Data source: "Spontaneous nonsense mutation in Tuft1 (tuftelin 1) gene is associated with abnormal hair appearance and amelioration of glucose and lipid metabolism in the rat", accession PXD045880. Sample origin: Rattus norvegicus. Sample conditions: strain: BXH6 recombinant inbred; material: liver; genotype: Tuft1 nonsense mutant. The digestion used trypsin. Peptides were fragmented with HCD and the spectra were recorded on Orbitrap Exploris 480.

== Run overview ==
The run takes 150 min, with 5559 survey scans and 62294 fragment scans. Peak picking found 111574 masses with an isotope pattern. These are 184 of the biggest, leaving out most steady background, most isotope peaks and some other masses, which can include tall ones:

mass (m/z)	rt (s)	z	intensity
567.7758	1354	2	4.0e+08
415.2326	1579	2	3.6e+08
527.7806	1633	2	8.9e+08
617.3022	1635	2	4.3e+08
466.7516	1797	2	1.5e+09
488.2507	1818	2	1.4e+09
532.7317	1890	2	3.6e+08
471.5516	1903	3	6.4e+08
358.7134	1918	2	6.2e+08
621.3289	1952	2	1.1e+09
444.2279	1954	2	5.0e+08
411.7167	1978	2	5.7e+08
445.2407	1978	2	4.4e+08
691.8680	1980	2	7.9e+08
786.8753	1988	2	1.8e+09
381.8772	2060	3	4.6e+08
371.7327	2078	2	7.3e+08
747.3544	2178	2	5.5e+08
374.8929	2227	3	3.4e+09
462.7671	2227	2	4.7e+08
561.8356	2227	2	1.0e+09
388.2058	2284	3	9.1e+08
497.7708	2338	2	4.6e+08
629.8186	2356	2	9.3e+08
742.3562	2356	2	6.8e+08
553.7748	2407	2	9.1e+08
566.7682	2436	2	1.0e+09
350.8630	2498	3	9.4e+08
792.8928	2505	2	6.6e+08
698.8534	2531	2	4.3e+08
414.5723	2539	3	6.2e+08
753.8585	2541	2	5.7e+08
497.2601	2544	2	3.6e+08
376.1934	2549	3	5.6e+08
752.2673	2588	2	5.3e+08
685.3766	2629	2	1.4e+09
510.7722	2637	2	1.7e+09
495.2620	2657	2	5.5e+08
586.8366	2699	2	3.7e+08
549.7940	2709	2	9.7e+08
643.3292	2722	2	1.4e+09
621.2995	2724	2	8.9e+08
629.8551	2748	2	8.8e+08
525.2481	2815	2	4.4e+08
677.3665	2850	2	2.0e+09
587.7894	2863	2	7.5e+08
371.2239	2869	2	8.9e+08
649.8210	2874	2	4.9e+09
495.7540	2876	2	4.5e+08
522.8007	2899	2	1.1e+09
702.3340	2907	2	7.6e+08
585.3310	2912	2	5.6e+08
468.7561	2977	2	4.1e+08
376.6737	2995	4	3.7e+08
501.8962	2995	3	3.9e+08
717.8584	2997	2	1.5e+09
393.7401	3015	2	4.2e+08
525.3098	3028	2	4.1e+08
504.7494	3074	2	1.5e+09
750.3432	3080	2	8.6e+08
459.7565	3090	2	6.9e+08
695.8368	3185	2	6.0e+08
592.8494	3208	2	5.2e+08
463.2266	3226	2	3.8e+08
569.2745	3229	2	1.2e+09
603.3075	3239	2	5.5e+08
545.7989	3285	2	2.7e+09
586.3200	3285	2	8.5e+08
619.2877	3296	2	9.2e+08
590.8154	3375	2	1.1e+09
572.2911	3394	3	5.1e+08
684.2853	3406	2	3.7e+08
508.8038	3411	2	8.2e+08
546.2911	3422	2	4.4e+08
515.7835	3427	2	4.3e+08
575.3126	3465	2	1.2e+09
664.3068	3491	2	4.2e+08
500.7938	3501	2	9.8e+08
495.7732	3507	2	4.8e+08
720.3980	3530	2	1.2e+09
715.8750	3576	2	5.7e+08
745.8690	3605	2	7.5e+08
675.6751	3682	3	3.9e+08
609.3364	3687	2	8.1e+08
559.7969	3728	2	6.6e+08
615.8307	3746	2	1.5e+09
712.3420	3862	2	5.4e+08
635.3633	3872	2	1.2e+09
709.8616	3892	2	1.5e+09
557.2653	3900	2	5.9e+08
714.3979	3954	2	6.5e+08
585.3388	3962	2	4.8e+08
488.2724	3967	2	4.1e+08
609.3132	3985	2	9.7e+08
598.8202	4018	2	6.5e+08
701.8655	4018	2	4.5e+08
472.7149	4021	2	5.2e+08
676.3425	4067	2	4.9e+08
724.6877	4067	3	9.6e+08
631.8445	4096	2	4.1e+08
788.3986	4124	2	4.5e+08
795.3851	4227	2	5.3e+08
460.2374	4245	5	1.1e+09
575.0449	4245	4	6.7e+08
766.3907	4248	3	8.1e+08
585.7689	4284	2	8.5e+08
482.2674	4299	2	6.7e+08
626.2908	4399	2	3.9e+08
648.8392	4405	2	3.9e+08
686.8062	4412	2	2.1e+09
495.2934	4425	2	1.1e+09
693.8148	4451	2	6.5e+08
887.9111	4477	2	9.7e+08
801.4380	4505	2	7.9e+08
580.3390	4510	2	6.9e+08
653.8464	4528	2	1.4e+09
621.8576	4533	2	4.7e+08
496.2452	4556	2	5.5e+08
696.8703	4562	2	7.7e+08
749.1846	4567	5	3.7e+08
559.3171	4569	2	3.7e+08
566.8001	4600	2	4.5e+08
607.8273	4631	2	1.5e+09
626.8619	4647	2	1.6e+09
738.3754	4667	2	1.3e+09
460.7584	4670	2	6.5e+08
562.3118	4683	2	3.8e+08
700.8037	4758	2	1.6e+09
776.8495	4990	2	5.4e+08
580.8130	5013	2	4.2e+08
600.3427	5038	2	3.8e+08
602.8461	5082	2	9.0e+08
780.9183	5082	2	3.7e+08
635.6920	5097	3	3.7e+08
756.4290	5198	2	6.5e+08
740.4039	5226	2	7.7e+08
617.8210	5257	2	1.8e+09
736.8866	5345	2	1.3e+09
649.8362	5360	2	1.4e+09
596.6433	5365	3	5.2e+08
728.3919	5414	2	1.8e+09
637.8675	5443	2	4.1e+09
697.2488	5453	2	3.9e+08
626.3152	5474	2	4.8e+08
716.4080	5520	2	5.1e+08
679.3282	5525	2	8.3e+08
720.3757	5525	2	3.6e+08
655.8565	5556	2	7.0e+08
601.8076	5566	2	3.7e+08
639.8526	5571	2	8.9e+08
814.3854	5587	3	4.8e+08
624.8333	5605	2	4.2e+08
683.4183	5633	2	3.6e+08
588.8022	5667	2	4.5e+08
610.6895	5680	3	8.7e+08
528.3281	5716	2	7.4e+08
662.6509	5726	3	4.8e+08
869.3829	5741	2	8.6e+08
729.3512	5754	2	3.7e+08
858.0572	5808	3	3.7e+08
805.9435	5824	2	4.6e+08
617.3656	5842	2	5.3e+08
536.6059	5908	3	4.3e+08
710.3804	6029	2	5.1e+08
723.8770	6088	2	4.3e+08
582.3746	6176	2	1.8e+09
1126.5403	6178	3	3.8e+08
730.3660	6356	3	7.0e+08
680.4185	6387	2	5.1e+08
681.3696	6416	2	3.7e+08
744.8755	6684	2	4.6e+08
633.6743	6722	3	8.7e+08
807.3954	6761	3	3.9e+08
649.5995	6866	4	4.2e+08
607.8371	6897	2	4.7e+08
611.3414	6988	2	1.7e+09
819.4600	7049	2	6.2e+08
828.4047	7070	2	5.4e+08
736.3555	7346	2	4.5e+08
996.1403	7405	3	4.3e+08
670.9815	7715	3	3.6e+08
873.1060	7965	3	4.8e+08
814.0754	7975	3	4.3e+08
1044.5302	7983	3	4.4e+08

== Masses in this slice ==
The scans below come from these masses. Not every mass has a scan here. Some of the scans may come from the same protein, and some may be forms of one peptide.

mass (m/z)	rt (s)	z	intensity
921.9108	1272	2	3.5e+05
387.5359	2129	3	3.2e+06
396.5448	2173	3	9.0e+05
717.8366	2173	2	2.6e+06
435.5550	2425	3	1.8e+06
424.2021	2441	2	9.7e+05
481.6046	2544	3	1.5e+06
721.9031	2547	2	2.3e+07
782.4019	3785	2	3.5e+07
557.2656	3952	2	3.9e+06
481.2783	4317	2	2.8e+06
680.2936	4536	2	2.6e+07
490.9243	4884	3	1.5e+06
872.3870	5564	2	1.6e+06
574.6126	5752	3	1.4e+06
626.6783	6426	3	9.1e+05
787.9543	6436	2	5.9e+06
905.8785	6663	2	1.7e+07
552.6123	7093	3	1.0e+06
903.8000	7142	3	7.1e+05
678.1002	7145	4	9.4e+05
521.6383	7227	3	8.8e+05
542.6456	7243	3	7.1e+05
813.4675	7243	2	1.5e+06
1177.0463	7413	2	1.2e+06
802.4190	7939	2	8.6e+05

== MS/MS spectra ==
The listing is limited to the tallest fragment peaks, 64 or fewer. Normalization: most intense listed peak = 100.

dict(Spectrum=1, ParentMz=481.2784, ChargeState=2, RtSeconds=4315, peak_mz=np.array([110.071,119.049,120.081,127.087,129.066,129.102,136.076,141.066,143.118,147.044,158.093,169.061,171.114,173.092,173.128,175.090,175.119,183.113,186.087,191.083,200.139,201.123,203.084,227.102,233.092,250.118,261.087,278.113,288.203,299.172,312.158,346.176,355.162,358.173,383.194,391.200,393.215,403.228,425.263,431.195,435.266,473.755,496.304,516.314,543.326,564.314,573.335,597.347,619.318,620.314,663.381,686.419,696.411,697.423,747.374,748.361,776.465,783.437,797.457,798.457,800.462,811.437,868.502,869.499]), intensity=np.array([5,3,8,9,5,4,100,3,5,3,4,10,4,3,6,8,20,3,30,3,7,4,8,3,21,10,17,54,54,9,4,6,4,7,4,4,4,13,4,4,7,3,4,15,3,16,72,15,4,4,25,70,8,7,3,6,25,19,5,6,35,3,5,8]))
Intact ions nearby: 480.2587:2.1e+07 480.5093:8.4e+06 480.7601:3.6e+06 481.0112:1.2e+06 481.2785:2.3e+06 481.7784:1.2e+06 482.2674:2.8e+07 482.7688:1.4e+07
Peptide matches: {"GQLVEFLR": 0.99}
Protein: Cyclin-G-associated kinase (Gak, P97874)
Assignments: 175.12 -> y_1, 288.20 -> y_2, 435.27 -> y_3, 564.31 -> y_4, 663.38 -> y_5, 776.47 -> y_6, 186.09 -> b_2, 299.17 -> b_3, 169.06 -> b_2-NH3, 158.09 -> a_2, 120.08 -> F immonium
Likely also present: YNLGLDLR/2 at m/z 482.27, with 278.11 -> b_2, 391.20 -> b_3, 403.23 -> y_3, 516.31 -> y_4, 573.34 -> y_5, 686.42 -> y_6, 800.46 -> y_7

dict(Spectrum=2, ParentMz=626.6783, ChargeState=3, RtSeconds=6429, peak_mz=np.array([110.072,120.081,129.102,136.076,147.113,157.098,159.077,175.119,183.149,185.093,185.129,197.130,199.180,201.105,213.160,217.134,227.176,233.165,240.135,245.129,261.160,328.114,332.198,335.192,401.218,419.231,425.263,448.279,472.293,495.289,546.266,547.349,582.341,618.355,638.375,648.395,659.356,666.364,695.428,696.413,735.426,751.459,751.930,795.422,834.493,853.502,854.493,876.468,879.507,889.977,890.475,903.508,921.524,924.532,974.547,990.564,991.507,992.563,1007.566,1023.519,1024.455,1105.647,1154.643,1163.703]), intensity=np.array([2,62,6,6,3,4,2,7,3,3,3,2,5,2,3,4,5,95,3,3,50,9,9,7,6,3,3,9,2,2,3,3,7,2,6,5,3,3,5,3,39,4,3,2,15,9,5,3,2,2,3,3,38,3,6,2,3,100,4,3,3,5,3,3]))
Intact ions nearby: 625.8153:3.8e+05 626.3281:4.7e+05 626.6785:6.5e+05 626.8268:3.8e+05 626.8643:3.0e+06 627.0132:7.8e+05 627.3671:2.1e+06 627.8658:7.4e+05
Peptide matches: {"VGSDQDLGIELLNVLHR": 0.90}
Protein: HEAT repeat containing 5A (Heatr5a, A0ABK0LG41)
Assignments: 175.12 -> y_1, 425.26 -> y_3, 638.38 -> y_5, 751.46 -> y_6, 1163.70 -> y_10, 889.98 -> y_16++, 157.10 -> b_2, 129.10 -> a_2, 110.07 -> H immonium, 890.48 -> y_16++ iso1
Likely also present: FLASVSTVLTSK/2 at m/z 626.86, with 147.11 -> y_1, 261.16 -> b_2, 332.20 -> b_3, 335.19 -> y_3, 419.23 -> b_4, 448.28 -> y_4, 547.35 -> y_5, 648.40 -> y_6, 735.43 -> y_7, 834.49 -> y_8, 921.52 -> y_9, 992.56 -> y_10, 1105.65 -> y_11

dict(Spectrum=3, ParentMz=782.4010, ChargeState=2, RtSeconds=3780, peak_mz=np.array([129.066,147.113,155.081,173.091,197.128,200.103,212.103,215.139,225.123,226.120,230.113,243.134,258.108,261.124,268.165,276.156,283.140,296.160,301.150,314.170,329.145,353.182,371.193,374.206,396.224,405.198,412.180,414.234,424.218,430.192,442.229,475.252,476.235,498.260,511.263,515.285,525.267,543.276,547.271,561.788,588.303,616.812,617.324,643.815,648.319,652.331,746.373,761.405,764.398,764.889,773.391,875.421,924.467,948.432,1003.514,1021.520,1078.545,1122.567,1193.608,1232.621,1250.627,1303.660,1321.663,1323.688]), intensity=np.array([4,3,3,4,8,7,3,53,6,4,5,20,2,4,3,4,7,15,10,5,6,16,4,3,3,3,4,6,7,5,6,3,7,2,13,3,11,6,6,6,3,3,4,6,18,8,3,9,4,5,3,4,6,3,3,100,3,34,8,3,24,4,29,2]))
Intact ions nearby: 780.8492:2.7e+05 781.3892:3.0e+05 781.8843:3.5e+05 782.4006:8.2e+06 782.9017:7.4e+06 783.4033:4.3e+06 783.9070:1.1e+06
Peptide matches: {"EIAGATPYITAAEEK": 0.99}
Protein: MICOS complex subunit Mic60 (Immt, Q3KR86)
Assignments: 147.11 -> y_1, 276.16 -> y_2, 405.20 -> y_3, 476.24 -> y_4, 547.27 -> y_5, 648.32 -> y_6, 761.41 -> y_7, 924.47 -> y_8, 1021.52 -> y_9, 511.26 -> y_9++, 1122.57 -> y_10, 561.79 -> y_10++, 1193.61 -> y_11, 1250.63 -> y_12, 1321.66 -> y_13, 243.13 -> b_2, 314.17 -> b_3, 371.19 -> b_4, 442.23 -> b_5, 543.28 -> b_6, 1003.51 -> y_9-H2O, 588.30 -> y_11-H2O++, 1232.62 -> y_12-H2O, 616.81 -> y_12-H2O++, 1303.66 -> y_13-H2O, 652.33 -> y_13-H2O++, 225.12 -> b_2-H2O, 296.16 -> b_3-H2O, 353.18 -> b_4-H2O, 424.22 -> b_5-H2O, 525.27 -> b_6-H2O, 215.14 -> a_2, 414.23 -> a_5, 515.29 -> a_6, 773.39 -> precursor-H2O++, 129.07 -> int(AG), 155.08 -> int(AT-H2O), 173.09 -> int(AT), 200.10 -> int(AGA), 212.10 -> int(GAT-H2O), 230.11 -> int(GAT), 261.12 -> int(PY), 301.15 -> int(AGAT), 374.21 -> int(PYI), 475.25 -> int(TPYI)

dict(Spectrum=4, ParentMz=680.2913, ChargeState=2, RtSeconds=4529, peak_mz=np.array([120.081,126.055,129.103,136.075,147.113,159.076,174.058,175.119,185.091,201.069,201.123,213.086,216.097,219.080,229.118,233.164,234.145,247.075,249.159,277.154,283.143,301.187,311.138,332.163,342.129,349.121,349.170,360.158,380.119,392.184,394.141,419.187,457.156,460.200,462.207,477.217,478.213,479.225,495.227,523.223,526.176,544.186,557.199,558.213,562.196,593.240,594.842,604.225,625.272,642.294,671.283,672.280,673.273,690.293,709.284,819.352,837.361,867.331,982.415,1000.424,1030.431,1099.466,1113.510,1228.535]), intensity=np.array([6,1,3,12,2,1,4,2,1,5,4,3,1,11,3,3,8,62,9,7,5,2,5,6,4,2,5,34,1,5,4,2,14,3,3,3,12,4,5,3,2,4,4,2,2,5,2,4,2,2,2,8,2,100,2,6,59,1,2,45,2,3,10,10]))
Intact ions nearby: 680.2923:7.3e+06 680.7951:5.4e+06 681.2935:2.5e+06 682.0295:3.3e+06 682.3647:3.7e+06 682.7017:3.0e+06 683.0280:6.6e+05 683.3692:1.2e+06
Peptide matches: {"MDIYFPDEDSK": 0.99}
Protein: Kynurenine formamidase (Afmid, M0RC77)
Assignments: 147.11 -> y_1, 234.15 -> y_2, 349.17 -> y_3, 478.21 -> y_4, 593.24 -> y_5, 690.29 -> y_6, 837.36 -> y_7, 419.19 -> y_7++, 1000.42 -> y_8, 1113.51 -> y_9, 1228.54 -> y_10, 247.08 -> b_2, 360.16 -> b_3, 523.22 -> b_4, 129.10 -> y_1-H2O, 460.20 -> y_4-H2O, 672.28 -> y_6-H2O, 673.27 -> y_6-NH3, 819.35 -> y_7-H2O, 982.42 -> y_8-H2O, 219.08 -> a_2, 332.16 -> a_3, 495.23 -> a_4, 671.28 -> precursor-H2O++, 185.09 -> int(PD-CO), 201.12 -> int(DI-CO), 213.09 -> int(PD), 229.12 -> int(DI), 249.16 -> int(IY-CO), 277.15 -> int(IY), 283.14 -> int(YF-CO), 311.14 -> int(YF), 342.13 -> int(PDE), 392.18 -> int(DIY), 457.16 -> int(PDED), 544.19 -> int(PDEDS), 120.08 -> F immonium, 136.08 -> Y immonium

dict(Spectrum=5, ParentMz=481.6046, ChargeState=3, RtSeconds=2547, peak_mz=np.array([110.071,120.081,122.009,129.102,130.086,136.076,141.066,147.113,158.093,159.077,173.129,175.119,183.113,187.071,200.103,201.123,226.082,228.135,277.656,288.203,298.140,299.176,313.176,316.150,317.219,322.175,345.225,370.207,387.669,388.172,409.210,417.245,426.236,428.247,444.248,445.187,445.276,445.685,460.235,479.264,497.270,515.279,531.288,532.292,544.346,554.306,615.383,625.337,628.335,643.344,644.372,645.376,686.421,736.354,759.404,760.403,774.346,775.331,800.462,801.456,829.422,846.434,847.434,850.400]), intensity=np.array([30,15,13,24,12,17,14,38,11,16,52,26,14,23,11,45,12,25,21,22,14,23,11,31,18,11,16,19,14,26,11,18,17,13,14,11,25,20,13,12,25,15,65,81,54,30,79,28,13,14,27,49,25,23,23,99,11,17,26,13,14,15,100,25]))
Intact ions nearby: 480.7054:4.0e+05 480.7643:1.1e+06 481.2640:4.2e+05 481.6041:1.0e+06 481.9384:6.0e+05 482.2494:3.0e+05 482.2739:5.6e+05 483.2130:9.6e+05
Peptide matches: {"QTITAQNAAVQAVK": 0.99}
Protein: MICOS complex subunit Mic60 (Immt, Q3KR86)
Assignments: 147.11 -> y_1, 317.22 -> y_3, 445.28 -> y_4, 544.35 -> y_5, 615.38 -> y_6, 686.42 -> y_7, 800.46 -> y_8, 444.25 -> b_4, 515.28 -> b_5, 643.34 -> b_6, 129.10 -> y_1-H2O, 130.09 -> y_1-NH3, 428.25 -> y_4-NH3, 426.24 -> b_4-H2O, 497.27 -> b_5-H2O, 625.34 -> b_6-H2O, 370.21 -> int(AAVQ)

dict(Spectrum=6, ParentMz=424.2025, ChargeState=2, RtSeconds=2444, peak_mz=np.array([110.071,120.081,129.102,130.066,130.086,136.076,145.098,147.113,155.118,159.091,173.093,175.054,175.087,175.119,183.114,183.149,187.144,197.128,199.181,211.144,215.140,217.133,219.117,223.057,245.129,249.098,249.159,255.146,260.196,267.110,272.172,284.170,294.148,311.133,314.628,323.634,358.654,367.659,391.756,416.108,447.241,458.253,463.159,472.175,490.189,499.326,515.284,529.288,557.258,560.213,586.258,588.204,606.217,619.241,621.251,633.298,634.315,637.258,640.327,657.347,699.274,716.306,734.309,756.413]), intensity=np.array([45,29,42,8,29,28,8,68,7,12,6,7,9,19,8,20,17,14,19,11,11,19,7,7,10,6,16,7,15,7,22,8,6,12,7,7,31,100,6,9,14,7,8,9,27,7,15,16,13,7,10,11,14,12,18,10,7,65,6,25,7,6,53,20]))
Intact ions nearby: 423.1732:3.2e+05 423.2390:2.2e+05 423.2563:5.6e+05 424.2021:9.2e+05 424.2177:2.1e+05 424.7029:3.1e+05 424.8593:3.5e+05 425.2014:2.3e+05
Peptide matches: {"LPFC[+45.9877]GHK": 0.95}
Protein: WD repeat domain phosphoinositide-interacting protein 2 (Wipi2, Q6AY57)
Assignments: 147.11 -> y_1, 284.17 -> y_2, 490.19 -> y_4, 637.26 -> y_5, 734.31 -> y_6, 367.66 -> y_6++, 211.14 -> b_2, 129.10 -> y_1-H2O, 130.09 -> y_1-NH3, 472.18 -> y_4-H2O, 183.15 -> a_2, 217.13 -> int(PF-CO), 245.13 -> int(PF), 588.20 -> int(PFC[+45.9877]GH), 110.07 -> H immonium, 120.08 -> F immonium
Likely also present: TC[+45.9877]EHVQAWPR/3 at m/z 424.86, with 175.12 -> y_1, 272.17 -> y_2, 458.25 -> y_3, 529.29 -> y_4, 657.35 -> y_5, 756.41 -> y_6

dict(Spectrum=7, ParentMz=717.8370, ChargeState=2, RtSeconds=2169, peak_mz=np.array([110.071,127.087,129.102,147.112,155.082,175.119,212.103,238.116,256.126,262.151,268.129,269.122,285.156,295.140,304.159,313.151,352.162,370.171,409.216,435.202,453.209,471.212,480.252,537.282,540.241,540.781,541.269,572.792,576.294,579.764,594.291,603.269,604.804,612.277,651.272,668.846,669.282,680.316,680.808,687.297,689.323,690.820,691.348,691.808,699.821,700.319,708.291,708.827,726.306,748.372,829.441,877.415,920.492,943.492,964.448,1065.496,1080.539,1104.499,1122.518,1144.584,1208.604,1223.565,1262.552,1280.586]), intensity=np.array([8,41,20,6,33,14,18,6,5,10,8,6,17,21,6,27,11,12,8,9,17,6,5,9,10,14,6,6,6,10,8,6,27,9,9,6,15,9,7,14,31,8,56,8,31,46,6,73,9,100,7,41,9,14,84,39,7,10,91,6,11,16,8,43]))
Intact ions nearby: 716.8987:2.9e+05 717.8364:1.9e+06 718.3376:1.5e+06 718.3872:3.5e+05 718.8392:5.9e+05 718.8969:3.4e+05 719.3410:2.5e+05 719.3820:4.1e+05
Peptide matches: {"GPGTGTSEGPGGAFSR": 0.99}
Protein: WASH complex subunit 1 (Washc1, B2RYF7)
Assignments: 175.12 -> y_1, 262.15 -> y_2, 409.22 -> y_3, 480.25 -> y_4, 537.28 -> y_5, 691.35 -> y_7, 748.37 -> y_8, 877.42 -> y_9, 964.45 -> y_10, 1065.50 -> y_11, 1122.52 -> y_12, 1223.57 -> y_13, 1280.59 -> y_14, 689.32 -> y_15++, 155.08 -> b_2, 212.10 -> b_3, 313.15 -> b_4, 370.17 -> b_5, 687.30 -> b_8, 576.29 -> y_6-H2O, 1104.50 -> y_12-H2O, 680.32 -> y_15-H2O++, 680.81 -> y_15-NH3++, 295.14 -> b_4-H2O, 352.16 -> b_5-H2O, 453.21 -> b_6-H2O, 540.24 -> b_7-H2O, 669.28 -> b_8-H2O, 726.31 -> b_9-H2O, 127.09 -> a_2, 285.16 -> a_4, 708.83 -> precursor-H2O++, 269.12 -> int(GPGG)

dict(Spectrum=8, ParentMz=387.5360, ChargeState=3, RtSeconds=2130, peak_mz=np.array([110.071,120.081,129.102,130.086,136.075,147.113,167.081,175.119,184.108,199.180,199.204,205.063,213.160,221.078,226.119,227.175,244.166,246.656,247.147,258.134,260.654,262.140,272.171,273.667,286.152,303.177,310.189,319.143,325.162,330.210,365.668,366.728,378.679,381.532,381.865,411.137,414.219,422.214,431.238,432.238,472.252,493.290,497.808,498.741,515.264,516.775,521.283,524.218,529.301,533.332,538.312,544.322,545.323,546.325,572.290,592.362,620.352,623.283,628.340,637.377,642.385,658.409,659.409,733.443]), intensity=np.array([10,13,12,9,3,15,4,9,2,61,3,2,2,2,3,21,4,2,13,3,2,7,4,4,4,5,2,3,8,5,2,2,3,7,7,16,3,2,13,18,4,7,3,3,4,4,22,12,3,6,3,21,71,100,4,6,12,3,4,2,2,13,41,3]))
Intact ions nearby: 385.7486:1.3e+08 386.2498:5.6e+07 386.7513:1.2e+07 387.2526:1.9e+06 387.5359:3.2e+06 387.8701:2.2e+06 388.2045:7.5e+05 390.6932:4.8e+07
Peptide matches: {"QGRPVVIC[+45.9877]DK": 0.99}
Protein: Glutamine--fructose-6-phosphate aminotransferase [isomerizing] 1 (Gfpt1, P82808)
Assignments: 147.11 -> y_1, 262.14 -> y_2, 411.14 -> y_3, 524.22 -> y_4, 623.28 -> y_5, 516.78 -> y_9++, 538.31 -> b_5, 637.38 -> b_6, 129.10 -> y_1-H2O, 130.09 -> y_1-NH3, 325.16 -> b_3-NH3, 422.21 -> b_4-NH3, 521.28 -> b_5-NH3, 260.65 -> b_5-H2O++, 620.35 -> b_6-NH3, 310.19 -> b_6-H2O++, 733.44 -> b_7-NH3, 366.73 -> b_7-H2O++, 498.74 -> b_9-H2O++, 381.53 -> precursor-H2O+++, 381.87 -> precursor-NH3+++

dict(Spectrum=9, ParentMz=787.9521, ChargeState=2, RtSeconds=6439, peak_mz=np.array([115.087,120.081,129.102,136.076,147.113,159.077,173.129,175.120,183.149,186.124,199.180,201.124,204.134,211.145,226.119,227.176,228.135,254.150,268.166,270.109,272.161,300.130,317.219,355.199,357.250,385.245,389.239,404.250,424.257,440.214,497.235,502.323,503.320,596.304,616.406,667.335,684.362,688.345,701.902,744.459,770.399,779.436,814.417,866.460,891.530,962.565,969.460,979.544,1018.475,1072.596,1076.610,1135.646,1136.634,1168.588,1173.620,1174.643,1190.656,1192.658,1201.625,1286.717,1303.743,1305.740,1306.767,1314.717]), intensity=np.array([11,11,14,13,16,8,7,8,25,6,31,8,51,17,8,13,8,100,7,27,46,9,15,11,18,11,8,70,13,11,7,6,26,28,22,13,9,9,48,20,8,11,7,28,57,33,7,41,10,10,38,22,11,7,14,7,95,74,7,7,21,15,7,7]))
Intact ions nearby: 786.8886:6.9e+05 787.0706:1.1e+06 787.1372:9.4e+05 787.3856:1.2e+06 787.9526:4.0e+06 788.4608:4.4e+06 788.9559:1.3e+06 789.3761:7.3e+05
Peptide matches: {"ASLINNAFQLVSIGK": 0.99}
Protein: Endoplasmic reticulum aminopeptidase 1 (Erap1, Q9JJ22)
Assignments: 147.11 -> y_1, 204.13 -> y_2, 317.22 -> y_3, 404.25 -> y_4, 503.32 -> y_5, 616.41 -> y_6, 744.46 -> y_7, 891.53 -> y_8, 962.57 -> y_9, 1076.61 -> y_10, 1190.66 -> y_11, 1303.74 -> y_12, 159.08 -> b_2, 272.16 -> b_3, 385.25 -> b_4, 684.36 -> b_7, 1072.60 -> b_10, 129.10 -> y_1-H2O, 186.12 -> y_2-H2O, 1173.62 -> y_11-NH3, 1286.72 -> y_12-NH3, 254.15 -> b_3-H2O, 596.30 -> b_6-NH3, 667.34 -> b_7-NH3, 814.42 -> b_8-NH3, 357.25 -> a_4, 779.44 -> precursor-NH3++, 173.13 -> int(SL-CO), 199.18 -> int(LI-CO), 201.12 -> int(SL), 227.18 -> int(LI), 228.14 -> int(IN), 300.13 -> int(NNA), 120.08 -> F immonium
Likely also present: GDPLGGVISNYLLEK/2 at m/z 787.93, with 270.11 -> b_3, 389.24 -> y_3, 440.21 -> b_5, 497.24 -> b_6, 502.32 -> y_4, 866.46 -> y_7, 979.54 -> y_8, 1192.66 -> y_11, 1305.74 -> y_12

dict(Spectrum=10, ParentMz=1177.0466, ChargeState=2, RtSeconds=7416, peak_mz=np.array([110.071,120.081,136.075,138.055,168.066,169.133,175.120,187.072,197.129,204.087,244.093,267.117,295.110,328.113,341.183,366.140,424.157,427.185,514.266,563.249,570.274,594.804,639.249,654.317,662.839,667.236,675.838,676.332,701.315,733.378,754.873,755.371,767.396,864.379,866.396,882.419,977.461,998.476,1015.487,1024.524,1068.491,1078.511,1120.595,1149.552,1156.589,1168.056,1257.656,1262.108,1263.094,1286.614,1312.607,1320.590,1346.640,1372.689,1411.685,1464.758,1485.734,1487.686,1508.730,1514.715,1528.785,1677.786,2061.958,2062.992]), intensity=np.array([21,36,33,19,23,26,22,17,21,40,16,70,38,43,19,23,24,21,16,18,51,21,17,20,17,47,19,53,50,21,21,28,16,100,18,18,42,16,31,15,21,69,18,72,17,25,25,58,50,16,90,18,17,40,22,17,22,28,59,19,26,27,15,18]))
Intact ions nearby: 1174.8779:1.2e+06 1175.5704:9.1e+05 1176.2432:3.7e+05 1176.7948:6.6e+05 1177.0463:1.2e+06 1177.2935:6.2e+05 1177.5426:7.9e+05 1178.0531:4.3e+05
Peptide matches: {"ASFQELC[+45.9877]GVDHFDIIENLTR": 0.90}
Protein: Kynurenine formamidase (Afmid, M0RC77)
Assignments: 175.12 -> y_1, 1120.60 -> y_9, 1257.66 -> y_10, 1372.69 -> y_11, 1528.79 -> y_13, 1677.79 -> y_14, 563.25 -> b_5, 676.33 -> b_6, 1015.49 -> y_17-H2O++, 1168.06 -> precursor-H2O++, 110.07 -> H immonium, 120.08 -> F immonium

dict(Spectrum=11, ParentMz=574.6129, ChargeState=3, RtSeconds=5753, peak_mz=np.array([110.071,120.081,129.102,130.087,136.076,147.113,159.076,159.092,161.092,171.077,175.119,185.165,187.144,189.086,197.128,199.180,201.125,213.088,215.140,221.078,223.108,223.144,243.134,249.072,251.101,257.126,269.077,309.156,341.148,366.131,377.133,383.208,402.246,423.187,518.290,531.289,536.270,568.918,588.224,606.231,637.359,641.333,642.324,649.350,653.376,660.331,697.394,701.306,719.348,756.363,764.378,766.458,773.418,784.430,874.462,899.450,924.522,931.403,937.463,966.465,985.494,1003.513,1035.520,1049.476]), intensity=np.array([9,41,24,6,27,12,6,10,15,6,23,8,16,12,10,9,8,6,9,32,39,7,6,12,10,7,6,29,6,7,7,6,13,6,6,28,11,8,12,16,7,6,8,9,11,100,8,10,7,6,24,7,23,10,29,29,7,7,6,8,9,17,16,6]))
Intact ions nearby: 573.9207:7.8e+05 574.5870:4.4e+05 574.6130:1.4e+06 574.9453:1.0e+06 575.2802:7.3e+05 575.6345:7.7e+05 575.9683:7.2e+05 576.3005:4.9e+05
Peptide matches: {"C[+45.9877]VQQTIETIEENIR": 0.99}
Protein: Endoplasmic reticulum aminopeptidase 1 (Erap1, Q9JJ22)
Assignments: 175.12 -> y_1, 402.25 -> y_3, 531.29 -> y_4, 660.33 -> y_5, 773.42 -> y_6, 874.46 -> y_7, 1003.51 -> y_8, 249.07 -> b_2, 377.13 -> b_3, 642.32 -> y_5-H2O, 985.49 -> y_8-H2O, 588.22 -> b_5-H2O, 701.31 -> b_6-H2O, 931.40 -> b_8-H2O, 221.08 -> a_2

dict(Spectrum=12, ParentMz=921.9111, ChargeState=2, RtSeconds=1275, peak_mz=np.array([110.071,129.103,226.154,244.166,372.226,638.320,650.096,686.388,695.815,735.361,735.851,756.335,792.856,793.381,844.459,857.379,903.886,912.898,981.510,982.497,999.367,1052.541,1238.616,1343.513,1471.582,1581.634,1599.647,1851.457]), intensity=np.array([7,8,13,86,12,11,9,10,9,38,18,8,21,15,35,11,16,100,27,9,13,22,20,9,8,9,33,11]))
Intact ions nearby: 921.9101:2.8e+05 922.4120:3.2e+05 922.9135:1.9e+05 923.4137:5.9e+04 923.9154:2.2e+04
Peptide matches: {"EEDSGSGEAHSASVQGAPK": 0.99}
Protein: WASH complex subunit 1 (Washc1, B2RYF7)
Assignments: 244.17 -> y_2, 372.23 -> y_4, 686.39 -> y_7, 844.46 -> y_9, 981.51 -> y_10, 1052.54 -> y_11, 1238.62 -> y_13, 735.36 -> y_16++, 792.86 -> y_17++, 857.38 -> y_18++, 999.37 -> b_10, 1343.51 -> b_14, 1471.58 -> b_15, 1599.65 -> b_17, 129.10 -> y_1-H2O, 226.15 -> y_2-H2O, 1581.63 -> b_17-H2O, 912.90 -> precursor-H2O++, 110.07 -> H immonium

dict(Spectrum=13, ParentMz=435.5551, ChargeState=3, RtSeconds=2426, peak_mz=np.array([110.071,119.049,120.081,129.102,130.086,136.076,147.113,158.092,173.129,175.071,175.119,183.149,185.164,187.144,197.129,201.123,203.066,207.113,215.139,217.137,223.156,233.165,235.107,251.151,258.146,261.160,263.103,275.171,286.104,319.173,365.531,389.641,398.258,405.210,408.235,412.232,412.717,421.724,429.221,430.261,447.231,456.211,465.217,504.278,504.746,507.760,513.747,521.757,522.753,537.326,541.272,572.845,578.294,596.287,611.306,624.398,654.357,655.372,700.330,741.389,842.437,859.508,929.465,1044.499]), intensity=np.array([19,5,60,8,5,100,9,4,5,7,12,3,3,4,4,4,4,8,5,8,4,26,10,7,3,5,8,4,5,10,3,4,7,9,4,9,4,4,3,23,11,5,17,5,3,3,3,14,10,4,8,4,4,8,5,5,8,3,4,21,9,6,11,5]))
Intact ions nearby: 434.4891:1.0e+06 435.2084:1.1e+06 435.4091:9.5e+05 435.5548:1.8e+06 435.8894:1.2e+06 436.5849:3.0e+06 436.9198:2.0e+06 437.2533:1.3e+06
Peptide matches: {"LFDSTSLEHQK": 0.99}
Protein: Eukaryotic translation initiation factor 3 subunit I (Eif3i, B0BNA7)
Assignments: 147.11 -> y_1, 275.17 -> y_2, 412.23 -> y_3, 541.27 -> y_4, 654.36 -> y_5, 741.39 -> y_6, 842.44 -> y_7, 421.72 -> y_7++, 929.47 -> y_8, 1044.50 -> y_9, 522.75 -> y_9++, 596.29 -> y_10++, 261.16 -> b_2, 129.10 -> y_1-H2O, 130.09 -> y_1-NH3, 258.15 -> y_2-NH3, 319.17 -> y_5-NH3++, 412.72 -> y_7-H2O++, 513.75 -> y_9-H2O++, 233.17 -> a_2, 110.07 -> H immonium, 120.08 -> F immonium

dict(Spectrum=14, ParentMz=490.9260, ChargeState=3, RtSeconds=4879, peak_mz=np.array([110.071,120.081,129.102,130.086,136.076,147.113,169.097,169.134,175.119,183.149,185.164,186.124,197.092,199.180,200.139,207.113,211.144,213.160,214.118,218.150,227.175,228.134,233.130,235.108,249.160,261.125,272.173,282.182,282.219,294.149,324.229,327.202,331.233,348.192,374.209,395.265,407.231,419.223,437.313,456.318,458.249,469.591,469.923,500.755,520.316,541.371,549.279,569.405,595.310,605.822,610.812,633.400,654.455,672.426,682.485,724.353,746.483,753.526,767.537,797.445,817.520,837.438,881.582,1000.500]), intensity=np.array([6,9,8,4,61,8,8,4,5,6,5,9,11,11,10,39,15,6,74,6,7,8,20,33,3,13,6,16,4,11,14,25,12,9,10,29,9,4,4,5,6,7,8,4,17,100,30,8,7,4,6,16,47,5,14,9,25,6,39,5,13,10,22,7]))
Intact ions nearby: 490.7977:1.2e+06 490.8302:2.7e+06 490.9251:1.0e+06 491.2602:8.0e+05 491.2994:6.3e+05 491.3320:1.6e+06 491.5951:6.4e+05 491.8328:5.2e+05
Peptide matches: {"M[+15.9949]LIPYIEHWPR": 0.99}
Protein: Ubiquinone biosynthesis protein COQ9, mitochondrial (Coq9, Q68FT1)
Assignments: 175.12 -> y_1, 272.17 -> y_2, 458.25 -> y_3, 595.31 -> y_4, 724.35 -> y_5, 837.44 -> y_6, 419.22 -> y_6++, 1000.50 -> y_7, 500.76 -> y_7++, 549.28 -> y_8++, 605.82 -> y_9++, 261.13 -> b_2, 374.21 -> b_3, 233.13 -> a_2, 469.59 -> precursor-CH4SO+++, 324.23 -> int(LIP), 110.07 -> H immonium, 136.08 -> Y immonium, 469.92 -> precursor-CH4SO+++ iso1
Likely also present: YALLLLM[+15.9949]K/2 at m/z 490.80, with 147.11 -> y_1, 235.11 -> b_2, 294.15 -> y_2, 348.19 -> b_3, 407.23 -> y_3, 520.32 -> y_4, 633.40 -> y_5, 746.48 -> y_6, 817.52 -> y_7

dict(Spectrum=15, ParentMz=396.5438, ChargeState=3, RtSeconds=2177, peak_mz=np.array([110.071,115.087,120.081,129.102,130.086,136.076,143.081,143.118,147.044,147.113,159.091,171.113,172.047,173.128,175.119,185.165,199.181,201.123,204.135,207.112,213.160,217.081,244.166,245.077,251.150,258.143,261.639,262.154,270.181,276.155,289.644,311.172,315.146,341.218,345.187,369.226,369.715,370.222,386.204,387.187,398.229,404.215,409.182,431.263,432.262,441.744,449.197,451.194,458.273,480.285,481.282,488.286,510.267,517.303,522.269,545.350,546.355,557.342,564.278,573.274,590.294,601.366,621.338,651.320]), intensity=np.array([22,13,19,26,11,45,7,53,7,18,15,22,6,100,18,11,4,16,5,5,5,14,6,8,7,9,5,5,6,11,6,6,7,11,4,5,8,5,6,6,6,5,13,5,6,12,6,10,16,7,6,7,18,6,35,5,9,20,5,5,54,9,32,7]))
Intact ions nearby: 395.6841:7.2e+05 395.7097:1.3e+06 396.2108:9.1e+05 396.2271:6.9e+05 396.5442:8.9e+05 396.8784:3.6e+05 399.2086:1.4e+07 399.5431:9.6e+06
Peptide matches: {"AAYSGHLDVVR": 0.99}
Protein: Ankrd49 protein (Ankrd49, B1WC29)
Assignments: 175.12 -> y_1, 488.29 -> y_4, 601.37 -> y_5, 369.72 -> y_6++, 398.23 -> y_7++, 441.74 -> y_8++, 143.08 -> b_2, 115.09 -> a_2, 110.07 -> H immonium, 136.08 -> Y immonium

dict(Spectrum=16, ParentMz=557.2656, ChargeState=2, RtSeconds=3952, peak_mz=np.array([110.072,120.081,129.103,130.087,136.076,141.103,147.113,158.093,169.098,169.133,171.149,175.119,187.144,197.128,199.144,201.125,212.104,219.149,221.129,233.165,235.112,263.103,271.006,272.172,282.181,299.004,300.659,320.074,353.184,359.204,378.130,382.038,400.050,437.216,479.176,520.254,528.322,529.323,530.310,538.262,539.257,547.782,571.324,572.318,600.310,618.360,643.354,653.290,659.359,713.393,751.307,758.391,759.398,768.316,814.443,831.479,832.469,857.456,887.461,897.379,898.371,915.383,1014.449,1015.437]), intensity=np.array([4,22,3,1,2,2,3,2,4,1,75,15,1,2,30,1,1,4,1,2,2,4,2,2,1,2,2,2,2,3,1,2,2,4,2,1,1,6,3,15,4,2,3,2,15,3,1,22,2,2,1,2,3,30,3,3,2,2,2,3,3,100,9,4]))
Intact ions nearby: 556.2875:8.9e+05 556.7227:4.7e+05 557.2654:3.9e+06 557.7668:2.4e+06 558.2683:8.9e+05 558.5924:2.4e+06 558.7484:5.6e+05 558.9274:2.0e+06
Peptide matches: {"VVFDDTFDR": 0.99}
Protein: Carbonic anhydrase 3 (Ca3, P14141)
Assignments: 175.12 -> y_1, 437.22 -> y_3, 538.26 -> y_4, 653.29 -> y_5, 768.32 -> y_6, 915.38 -> y_7, 1014.45 -> y_8, 199.14 -> b_2, 158.09 -> y_1-NH3, 520.25 -> y_4-H2O, 897.38 -> y_7-H2O, 171.15 -> a_2, 263.10 -> int(FD), 378.13 -> int(FDD), 479.18 -> int(FDDT), 120.08 -> F immonium

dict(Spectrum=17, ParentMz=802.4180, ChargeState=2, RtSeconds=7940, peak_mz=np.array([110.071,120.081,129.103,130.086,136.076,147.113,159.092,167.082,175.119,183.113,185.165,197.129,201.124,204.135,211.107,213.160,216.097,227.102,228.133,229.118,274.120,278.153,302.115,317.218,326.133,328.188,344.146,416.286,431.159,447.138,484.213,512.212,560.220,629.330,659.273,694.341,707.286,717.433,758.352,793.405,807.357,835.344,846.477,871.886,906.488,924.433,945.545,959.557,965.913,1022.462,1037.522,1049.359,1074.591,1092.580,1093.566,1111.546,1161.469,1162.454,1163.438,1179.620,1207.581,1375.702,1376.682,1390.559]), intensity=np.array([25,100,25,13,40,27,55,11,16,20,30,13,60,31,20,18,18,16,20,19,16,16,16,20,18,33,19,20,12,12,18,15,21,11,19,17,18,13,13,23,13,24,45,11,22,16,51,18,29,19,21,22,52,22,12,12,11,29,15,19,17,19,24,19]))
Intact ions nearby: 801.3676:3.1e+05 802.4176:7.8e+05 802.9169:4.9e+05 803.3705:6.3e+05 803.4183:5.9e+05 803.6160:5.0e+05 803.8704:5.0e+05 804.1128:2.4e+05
Peptide matches: {"EVDWEVEMAVVIGK": 0.90}
Protein: Oxaloacetate tautomerase Fahd2a, mitochondrial (Fahd2a, B2RYW9)
Assignments: 147.11 -> y_1, 204.14 -> y_2, 317.22 -> y_3, 416.29 -> y_4, 717.43 -> y_7, 846.48 -> y_8, 945.55 -> y_9, 1074.59 -> y_10, 1375.70 -> y_12, 229.12 -> b_2, 344.15 -> b_3, 659.27 -> b_5, 129.10 -> y_1-H2O, 130.09 -> y_1-NH3, 211.11 -> b_2-H2O, 326.13 -> b_3-H2O, 512.21 -> b_4-H2O, 201.12 -> a_2, 793.41 -> precursor-H2O++, 431.16 -> int(DWE), 159.09 -> W immonium

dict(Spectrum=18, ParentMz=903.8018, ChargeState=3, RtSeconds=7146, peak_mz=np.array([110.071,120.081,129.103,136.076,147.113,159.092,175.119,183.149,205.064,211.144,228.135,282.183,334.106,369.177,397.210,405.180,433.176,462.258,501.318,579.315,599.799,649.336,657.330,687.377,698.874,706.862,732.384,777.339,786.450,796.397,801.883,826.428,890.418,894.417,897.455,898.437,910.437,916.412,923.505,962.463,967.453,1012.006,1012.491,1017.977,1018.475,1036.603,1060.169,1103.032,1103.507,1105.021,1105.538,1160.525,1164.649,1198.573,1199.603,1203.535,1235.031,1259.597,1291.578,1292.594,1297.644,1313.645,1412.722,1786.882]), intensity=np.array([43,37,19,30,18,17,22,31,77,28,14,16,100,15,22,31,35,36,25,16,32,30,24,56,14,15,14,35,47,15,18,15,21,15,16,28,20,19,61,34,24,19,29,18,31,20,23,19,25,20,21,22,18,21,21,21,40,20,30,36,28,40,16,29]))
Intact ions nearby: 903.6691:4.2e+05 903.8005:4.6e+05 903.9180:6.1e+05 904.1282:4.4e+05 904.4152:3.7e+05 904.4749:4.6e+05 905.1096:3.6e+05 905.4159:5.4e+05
Peptide matches: {"VQAERPDTMLGVVC[+45.9877]GALHVADVNLR": 0.90}
Protein: Acetyl-CoA carboxylase 1 (Acaca, P11497)
Assignments: 175.12 -> y_1, 501.32 -> y_4, 687.38 -> y_6, 786.45 -> y_7, 923.51 -> y_8, 462.26 -> y_8++, 1036.60 -> y_9, 1164.65 -> y_11, 1313.65 -> y_12, 657.33 -> y_12++, 1412.72 -> y_13, 706.86 -> y_13++, 228.14 -> b_2, 796.40 -> b_7, 897.46 -> b_8, 1198.57 -> b_11, 599.80 -> b_11++, 1297.64 -> b_12, 649.34 -> b_12++, 698.87 -> b_13++, 801.88 -> b_15++, 1786.88 -> b_17, 962.46 -> b_18++, 1012.01 -> b_19++, 1105.02 -> b_21++, 898.44 -> y_17-NH3++, 1259.60 -> b_24-NH3++, 110.07 -> H immonium

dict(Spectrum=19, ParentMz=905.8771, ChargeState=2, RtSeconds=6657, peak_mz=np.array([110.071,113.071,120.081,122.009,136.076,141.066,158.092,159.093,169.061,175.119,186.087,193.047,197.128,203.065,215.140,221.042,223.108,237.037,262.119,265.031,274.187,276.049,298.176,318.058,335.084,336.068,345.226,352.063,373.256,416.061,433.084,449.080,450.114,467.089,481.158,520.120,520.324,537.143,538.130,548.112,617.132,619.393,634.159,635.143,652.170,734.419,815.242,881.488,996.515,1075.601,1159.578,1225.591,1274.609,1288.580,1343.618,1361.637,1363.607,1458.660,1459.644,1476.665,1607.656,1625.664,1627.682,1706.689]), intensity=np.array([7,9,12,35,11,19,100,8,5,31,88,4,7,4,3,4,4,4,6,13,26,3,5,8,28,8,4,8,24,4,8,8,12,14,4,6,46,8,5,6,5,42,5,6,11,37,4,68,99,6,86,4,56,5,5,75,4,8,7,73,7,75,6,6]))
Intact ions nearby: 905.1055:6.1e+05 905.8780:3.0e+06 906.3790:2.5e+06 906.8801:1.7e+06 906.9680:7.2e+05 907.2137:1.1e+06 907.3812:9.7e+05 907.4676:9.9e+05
Peptide matches: {"NAC[+45.9877]DSDYDFDVFVVR": 0.99}
Protein: NADH dehydrogenase [ubiquinone] flavoprotein 1, mitochondrial (Ndufv1, A0A8I6ALF5)
Assignments: 175.12 -> y_1, 274.19 -> y_2, 373.26 -> y_3, 520.32 -> y_4, 619.39 -> y_5, 734.42 -> y_6, 881.49 -> y_7, 996.52 -> y_8, 1159.58 -> y_9, 1274.61 -> y_10, 1361.64 -> y_11, 1476.67 -> y_12, 1625.66 -> y_13, 186.09 -> b_2, 335.08 -> b_3, 450.11 -> b_4, 537.14 -> b_5, 652.17 -> b_6, 1343.62 -> y_11-H2O, 1458.66 -> y_12-H2O, 1459.64 -> y_12-NH3, 1607.66 -> y_13-H2O, 169.06 -> b_2-NH3, 318.06 -> b_3-NH3, 433.08 -> b_4-NH3, 520.12 -> b_5-NH3, 634.16 -> b_6-H2O, 635.14 -> b_6-NH3, 158.09 -> a_2, 193.05 -> int(AC[+45.9877]-CO), 203.07 -> int(DS), 221.04 -> int(AC[+45.9877]), 237.04 -> int(C[+45.9877]D-CO), 265.03 -> int(C[+45.9877]D), 336.07 -> int(AC[+45.9877]D), 352.06 -> int(C[+45.9877]DS), 467.09 -> int(C[+45.9877]DSD), 481.16 -> int(DSDY), 120.08 -> F immonium, 136.08 -> Y immonium

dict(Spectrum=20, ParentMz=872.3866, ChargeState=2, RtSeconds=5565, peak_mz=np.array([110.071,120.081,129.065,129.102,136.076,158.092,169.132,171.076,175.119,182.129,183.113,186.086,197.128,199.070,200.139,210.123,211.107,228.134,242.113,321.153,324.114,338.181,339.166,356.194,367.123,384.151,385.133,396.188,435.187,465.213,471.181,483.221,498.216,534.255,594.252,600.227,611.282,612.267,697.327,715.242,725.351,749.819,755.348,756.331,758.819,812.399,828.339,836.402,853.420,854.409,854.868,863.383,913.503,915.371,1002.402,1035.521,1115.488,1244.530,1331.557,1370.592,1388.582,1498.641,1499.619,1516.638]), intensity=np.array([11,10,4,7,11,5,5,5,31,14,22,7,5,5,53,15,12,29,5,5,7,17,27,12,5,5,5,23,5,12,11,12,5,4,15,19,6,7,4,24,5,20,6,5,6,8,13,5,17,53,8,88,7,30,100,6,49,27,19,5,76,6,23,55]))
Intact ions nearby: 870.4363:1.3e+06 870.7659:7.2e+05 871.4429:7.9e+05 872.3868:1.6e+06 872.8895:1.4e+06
Peptide matches: {"QVQGSEISSIDEFC[+45.9877]R": 0.99}
Protein: Vacuolar protein sorting-associated protein 28 homolog (Vps28, B5DEN9)
Assignments: 175.12 -> y_1, 324.11 -> y_2, 471.18 -> y_3, 600.23 -> y_4, 828.34 -> y_6, 915.37 -> y_7, 1002.40 -> y_8, 1115.49 -> y_9, 1244.53 -> y_10, 1331.56 -> y_11, 1388.58 -> y_12, 1516.64 -> y_13, 758.82 -> y_13++, 228.13 -> b_2, 356.19 -> b_3, 158.09 -> y_1-NH3, 1498.64 -> y_13-H2O, 1499.62 -> y_13-NH3, 749.82 -> y_13-H2O++, 210.12 -> b_2-H2O, 211.11 -> b_2-NH3, 338.18 -> b_3-H2O, 339.17 -> b_3-NH3, 396.19 -> b_4-NH3, 483.22 -> b_5-NH3, 611.28 -> b_6-H2O, 612.27 -> b_6-NH3, 725.35 -> b_7-NH3, 200.14 -> a_2, 863.38 -> precursor-H2O++, 186.09 -> int(QG), 120.08 -> F immonium

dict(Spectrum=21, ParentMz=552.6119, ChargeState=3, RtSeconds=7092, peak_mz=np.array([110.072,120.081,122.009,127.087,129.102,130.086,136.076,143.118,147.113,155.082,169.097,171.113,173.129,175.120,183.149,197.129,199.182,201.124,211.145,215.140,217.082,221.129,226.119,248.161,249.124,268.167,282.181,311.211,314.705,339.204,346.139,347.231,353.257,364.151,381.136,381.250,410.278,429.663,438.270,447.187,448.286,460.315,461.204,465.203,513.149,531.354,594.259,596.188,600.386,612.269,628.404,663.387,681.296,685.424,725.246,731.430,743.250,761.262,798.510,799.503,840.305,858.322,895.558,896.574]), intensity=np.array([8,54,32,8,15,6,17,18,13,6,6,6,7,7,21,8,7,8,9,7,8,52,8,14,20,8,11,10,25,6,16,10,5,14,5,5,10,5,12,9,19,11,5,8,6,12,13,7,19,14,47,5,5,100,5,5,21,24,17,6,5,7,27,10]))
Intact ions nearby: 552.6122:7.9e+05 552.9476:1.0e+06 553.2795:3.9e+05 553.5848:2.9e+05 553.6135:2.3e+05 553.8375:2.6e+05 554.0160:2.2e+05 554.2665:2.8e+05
Peptide matches: {"TFDTFC[+45.9877]PLGPALVTK": 0.99}
Protein: Oxaloacetate tautomerase Fahd2a, mitochondrial (Fahd2a, B2RYW9)
Assignments: 147.11 -> y_1, 248.16 -> y_2, 347.23 -> y_3, 460.32 -> y_4, 531.35 -> y_5, 628.40 -> y_6, 314.71 -> y_6++, 685.42 -> y_7, 798.51 -> y_8, 895.56 -> y_9, 448.29 -> y_9++, 249.12 -> b_2, 364.15 -> b_3, 465.20 -> b_4, 612.27 -> b_5, 761.26 -> b_6, 858.32 -> b_7, 129.10 -> y_1-H2O, 130.09 -> y_1-NH3, 346.14 -> b_3-H2O, 447.19 -> b_4-H2O, 594.26 -> b_5-H2O, 743.25 -> b_6-H2O, 840.31 -> b_7-H2O, 221.13 -> a_2, 127.09 -> int(GP-CO), 143.12 -> int(LG-CO), 155.08 -> int(GP), 169.10 -> int(PA), 171.11 -> int(LG), 173.13 -> int(VT-CO), 183.15 -> int(PL-CO), 201.12 -> int(VT), 211.15 -> int(PL), 217.08 -> int(DT), 226.12 -> int(GPA), 268.17 -> int(PLG), 282.18 -> int(PAL), 339.20 -> int(LGPA), 381.25 -> int(PALV), 513.15 -> int(DTFC[+45.9877]), 120.08 -> F immonium

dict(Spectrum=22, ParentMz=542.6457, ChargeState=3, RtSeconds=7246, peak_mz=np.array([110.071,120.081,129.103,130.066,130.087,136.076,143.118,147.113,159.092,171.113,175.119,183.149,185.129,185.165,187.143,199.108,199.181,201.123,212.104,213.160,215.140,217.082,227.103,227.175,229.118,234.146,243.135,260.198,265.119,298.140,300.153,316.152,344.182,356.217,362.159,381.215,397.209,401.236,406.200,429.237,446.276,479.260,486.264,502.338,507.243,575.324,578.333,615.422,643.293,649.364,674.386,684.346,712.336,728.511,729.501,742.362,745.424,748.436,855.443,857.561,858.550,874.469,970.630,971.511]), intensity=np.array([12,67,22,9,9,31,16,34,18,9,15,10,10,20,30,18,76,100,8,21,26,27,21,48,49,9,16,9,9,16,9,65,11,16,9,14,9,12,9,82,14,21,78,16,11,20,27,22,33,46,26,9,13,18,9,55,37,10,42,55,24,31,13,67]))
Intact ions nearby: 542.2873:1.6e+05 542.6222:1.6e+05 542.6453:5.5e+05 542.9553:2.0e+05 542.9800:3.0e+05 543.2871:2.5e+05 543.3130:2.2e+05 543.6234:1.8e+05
Peptide matches: {"TDVIILPEAVEWIK": 0.99}
Protein: Endoplasmic reticulum aminopeptidase 1 (Erap1, Q9JJ22)
Assignments: 147.11 -> y_1, 260.20 -> y_2, 446.28 -> y_3, 575.32 -> y_4, 674.39 -> y_5, 745.42 -> y_6, 874.47 -> y_7, 971.51 -> y_8, 486.26 -> y_8++, 217.08 -> b_2, 316.15 -> b_3, 429.24 -> b_4, 129.10 -> y_1-H2O, 130.09 -> y_1-NH3, 298.14 -> b_3-H2O, 397.21 -> int(PEAV), 712.34 -> int(PEAVEW), 159.09 -> W immonium

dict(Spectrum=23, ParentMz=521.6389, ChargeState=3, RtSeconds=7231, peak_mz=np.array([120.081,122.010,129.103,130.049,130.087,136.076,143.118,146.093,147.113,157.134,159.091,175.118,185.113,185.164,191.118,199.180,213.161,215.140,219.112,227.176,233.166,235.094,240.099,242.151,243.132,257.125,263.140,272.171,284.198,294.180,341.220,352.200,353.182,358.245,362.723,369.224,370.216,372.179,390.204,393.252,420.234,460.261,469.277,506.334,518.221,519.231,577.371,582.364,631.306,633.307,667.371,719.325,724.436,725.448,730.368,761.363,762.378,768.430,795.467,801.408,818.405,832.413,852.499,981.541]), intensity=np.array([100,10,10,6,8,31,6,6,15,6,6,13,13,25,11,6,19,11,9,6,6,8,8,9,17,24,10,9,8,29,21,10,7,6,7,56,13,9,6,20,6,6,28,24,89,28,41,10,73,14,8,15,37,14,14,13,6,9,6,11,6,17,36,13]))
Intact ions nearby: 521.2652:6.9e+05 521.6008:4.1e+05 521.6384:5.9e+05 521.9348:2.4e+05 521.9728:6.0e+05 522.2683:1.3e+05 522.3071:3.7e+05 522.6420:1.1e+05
Peptide matches: {"VIQQLEGAFALVFK": 0.99}
Protein: Glutamine--fructose-6-phosphate aminotransferase [isomerizing] 1 (Gfpt1, P82808) (or a close relative)
Assignments: 147.11 -> y_1, 294.18 -> y_2, 393.25 -> y_3, 506.33 -> y_4, 577.37 -> y_5, 724.44 -> y_6, 362.72 -> y_6++, 795.47 -> y_7, 852.50 -> y_8, 981.54 -> y_9, 213.16 -> b_2, 341.22 -> b_3, 469.28 -> b_4, 582.36 -> b_5, 768.43 -> b_7, 129.10 -> y_1-H2O, 130.09 -> y_1-NH3, 667.37 -> y_12-NH3++, 185.16 -> a_2, 191.12 -> int(AF-CO), 219.11 -> int(AF), 242.15 -> int(IQ), 257.13 -> int(QQ), 284.20 -> int(ALV), 120.08 -> F immonium
Likely also present: IEEFLEAVLC[+45.9877]PPR/3 at m/z 521.27, with 175.12 -> y_1, 243.13 -> b_2, 272.17 -> y_2, 369.22 -> y_3, 372.18 -> b_3, 518.22 -> y_4, 631.31 -> y_5, 801.41 -> y_7, 832.41 -> b_7

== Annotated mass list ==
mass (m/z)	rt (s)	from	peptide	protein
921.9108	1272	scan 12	EEDSGSGEAHSASVQGAPK	Washc1
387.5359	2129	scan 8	QGRPVVIC[+45.9877]DK	Gfpt1
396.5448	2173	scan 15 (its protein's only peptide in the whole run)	AAYSGHLDVVR	Ankrd49 (rests on one peptide)
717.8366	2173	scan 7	GPGTGTSEGPGGAFSR	Washc1
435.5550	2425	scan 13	LFDSTSLEHQK	Eif3i
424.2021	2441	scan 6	LPFC[+45.9877]GHK	Wipi2
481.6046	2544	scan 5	QTITAQNAAVQAVK	Immt
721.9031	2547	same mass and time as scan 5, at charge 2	QTITAQNAAVQAVK	Immt
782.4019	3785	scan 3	EIAGATPYITAAEEK	Immt
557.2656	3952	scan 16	VVFDDTFDR	Ca3
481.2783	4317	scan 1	GQLVEFLR	Gak
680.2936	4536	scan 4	MDIYFPDEDSK	Afmid
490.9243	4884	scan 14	M[+15.9949]LIPYIEHWPR	Coq9
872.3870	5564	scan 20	QVQGSEISSIDEFC[+45.9877]R	Vps28
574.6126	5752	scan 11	C[+45.9877]VQQTIETIEENIR	Erap1
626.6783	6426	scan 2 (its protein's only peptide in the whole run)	VGSDQDLGIELLNVLHR	Heatr5a (rests on one peptide)
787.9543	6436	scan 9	ASLINNAFQLVSIGK	Erap1
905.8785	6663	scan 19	NAC[+45.9877]DSDYDFDVFVVR	Ndufv1
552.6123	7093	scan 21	TFDTFC[+45.9877]PLGPALVTK	Fahd2a
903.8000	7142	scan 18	VQAERPDTMLGVVC[+45.9877]GALHVADVNLR	Acaca
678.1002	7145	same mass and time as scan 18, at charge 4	VQAERPDTMLGVVC[+45.9877]GALHVADVNLR	Acaca
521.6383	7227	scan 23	VIQQLEGAFALVFK	Gfpt1 (or a close relative)
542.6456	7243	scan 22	TDVIILPEAVEWIK	Erap1
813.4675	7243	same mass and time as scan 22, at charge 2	TDVIILPEAVEWIK	Erap1
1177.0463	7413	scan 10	ASFQELC[+45.9877]GVDHFDIIENLTR	Afmid
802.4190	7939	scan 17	EVDWEVEMAVVIGK	Fahd2a

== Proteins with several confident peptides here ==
- Scans 3 and 5: 2 peptides of MICOS complex subunit Mic60 (Immt, Q3KR86). These scans cover residues 189-202 and 268-282 of its 609 residues.
- Scans 4 and 10: 2 peptides of Kynurenine formamidase (Afmid, M0RC77). These scans cover residues 75-85 and 270-289 of its 306 residues.
- Scans 7 and 12: 2 peptides of WASH complex subunit 1 (Washc1, B2RYF7). These scans cover residues 343-361 and 435-450 of its 475 residues.
- Scans 8 and 23: 2 peptides of Glutamine--fructose-6-phosphate aminotransferase [isomerizing] 1 (Gfpt1, P82808). These scans cover residues 177-190 and 613-622 of its 681 residues. 1 of the peptides could also come from a close relative.
- Scans 9, 11 and 22: 3 peptides of Endoplasmic reticulum aminopeptidase 1 (Erap1, Q9JJ22). These scans cover residues 575-588, 626-640 and 896-909 of its 930 residues.
- Scans 17 and 21: 2 peptides of Oxaloacetate tautomerase Fahd2a, mitochondrial (Fahd2a, B2RYW9). These scans cover residues 155-168 and 209-223 of its 313 residues.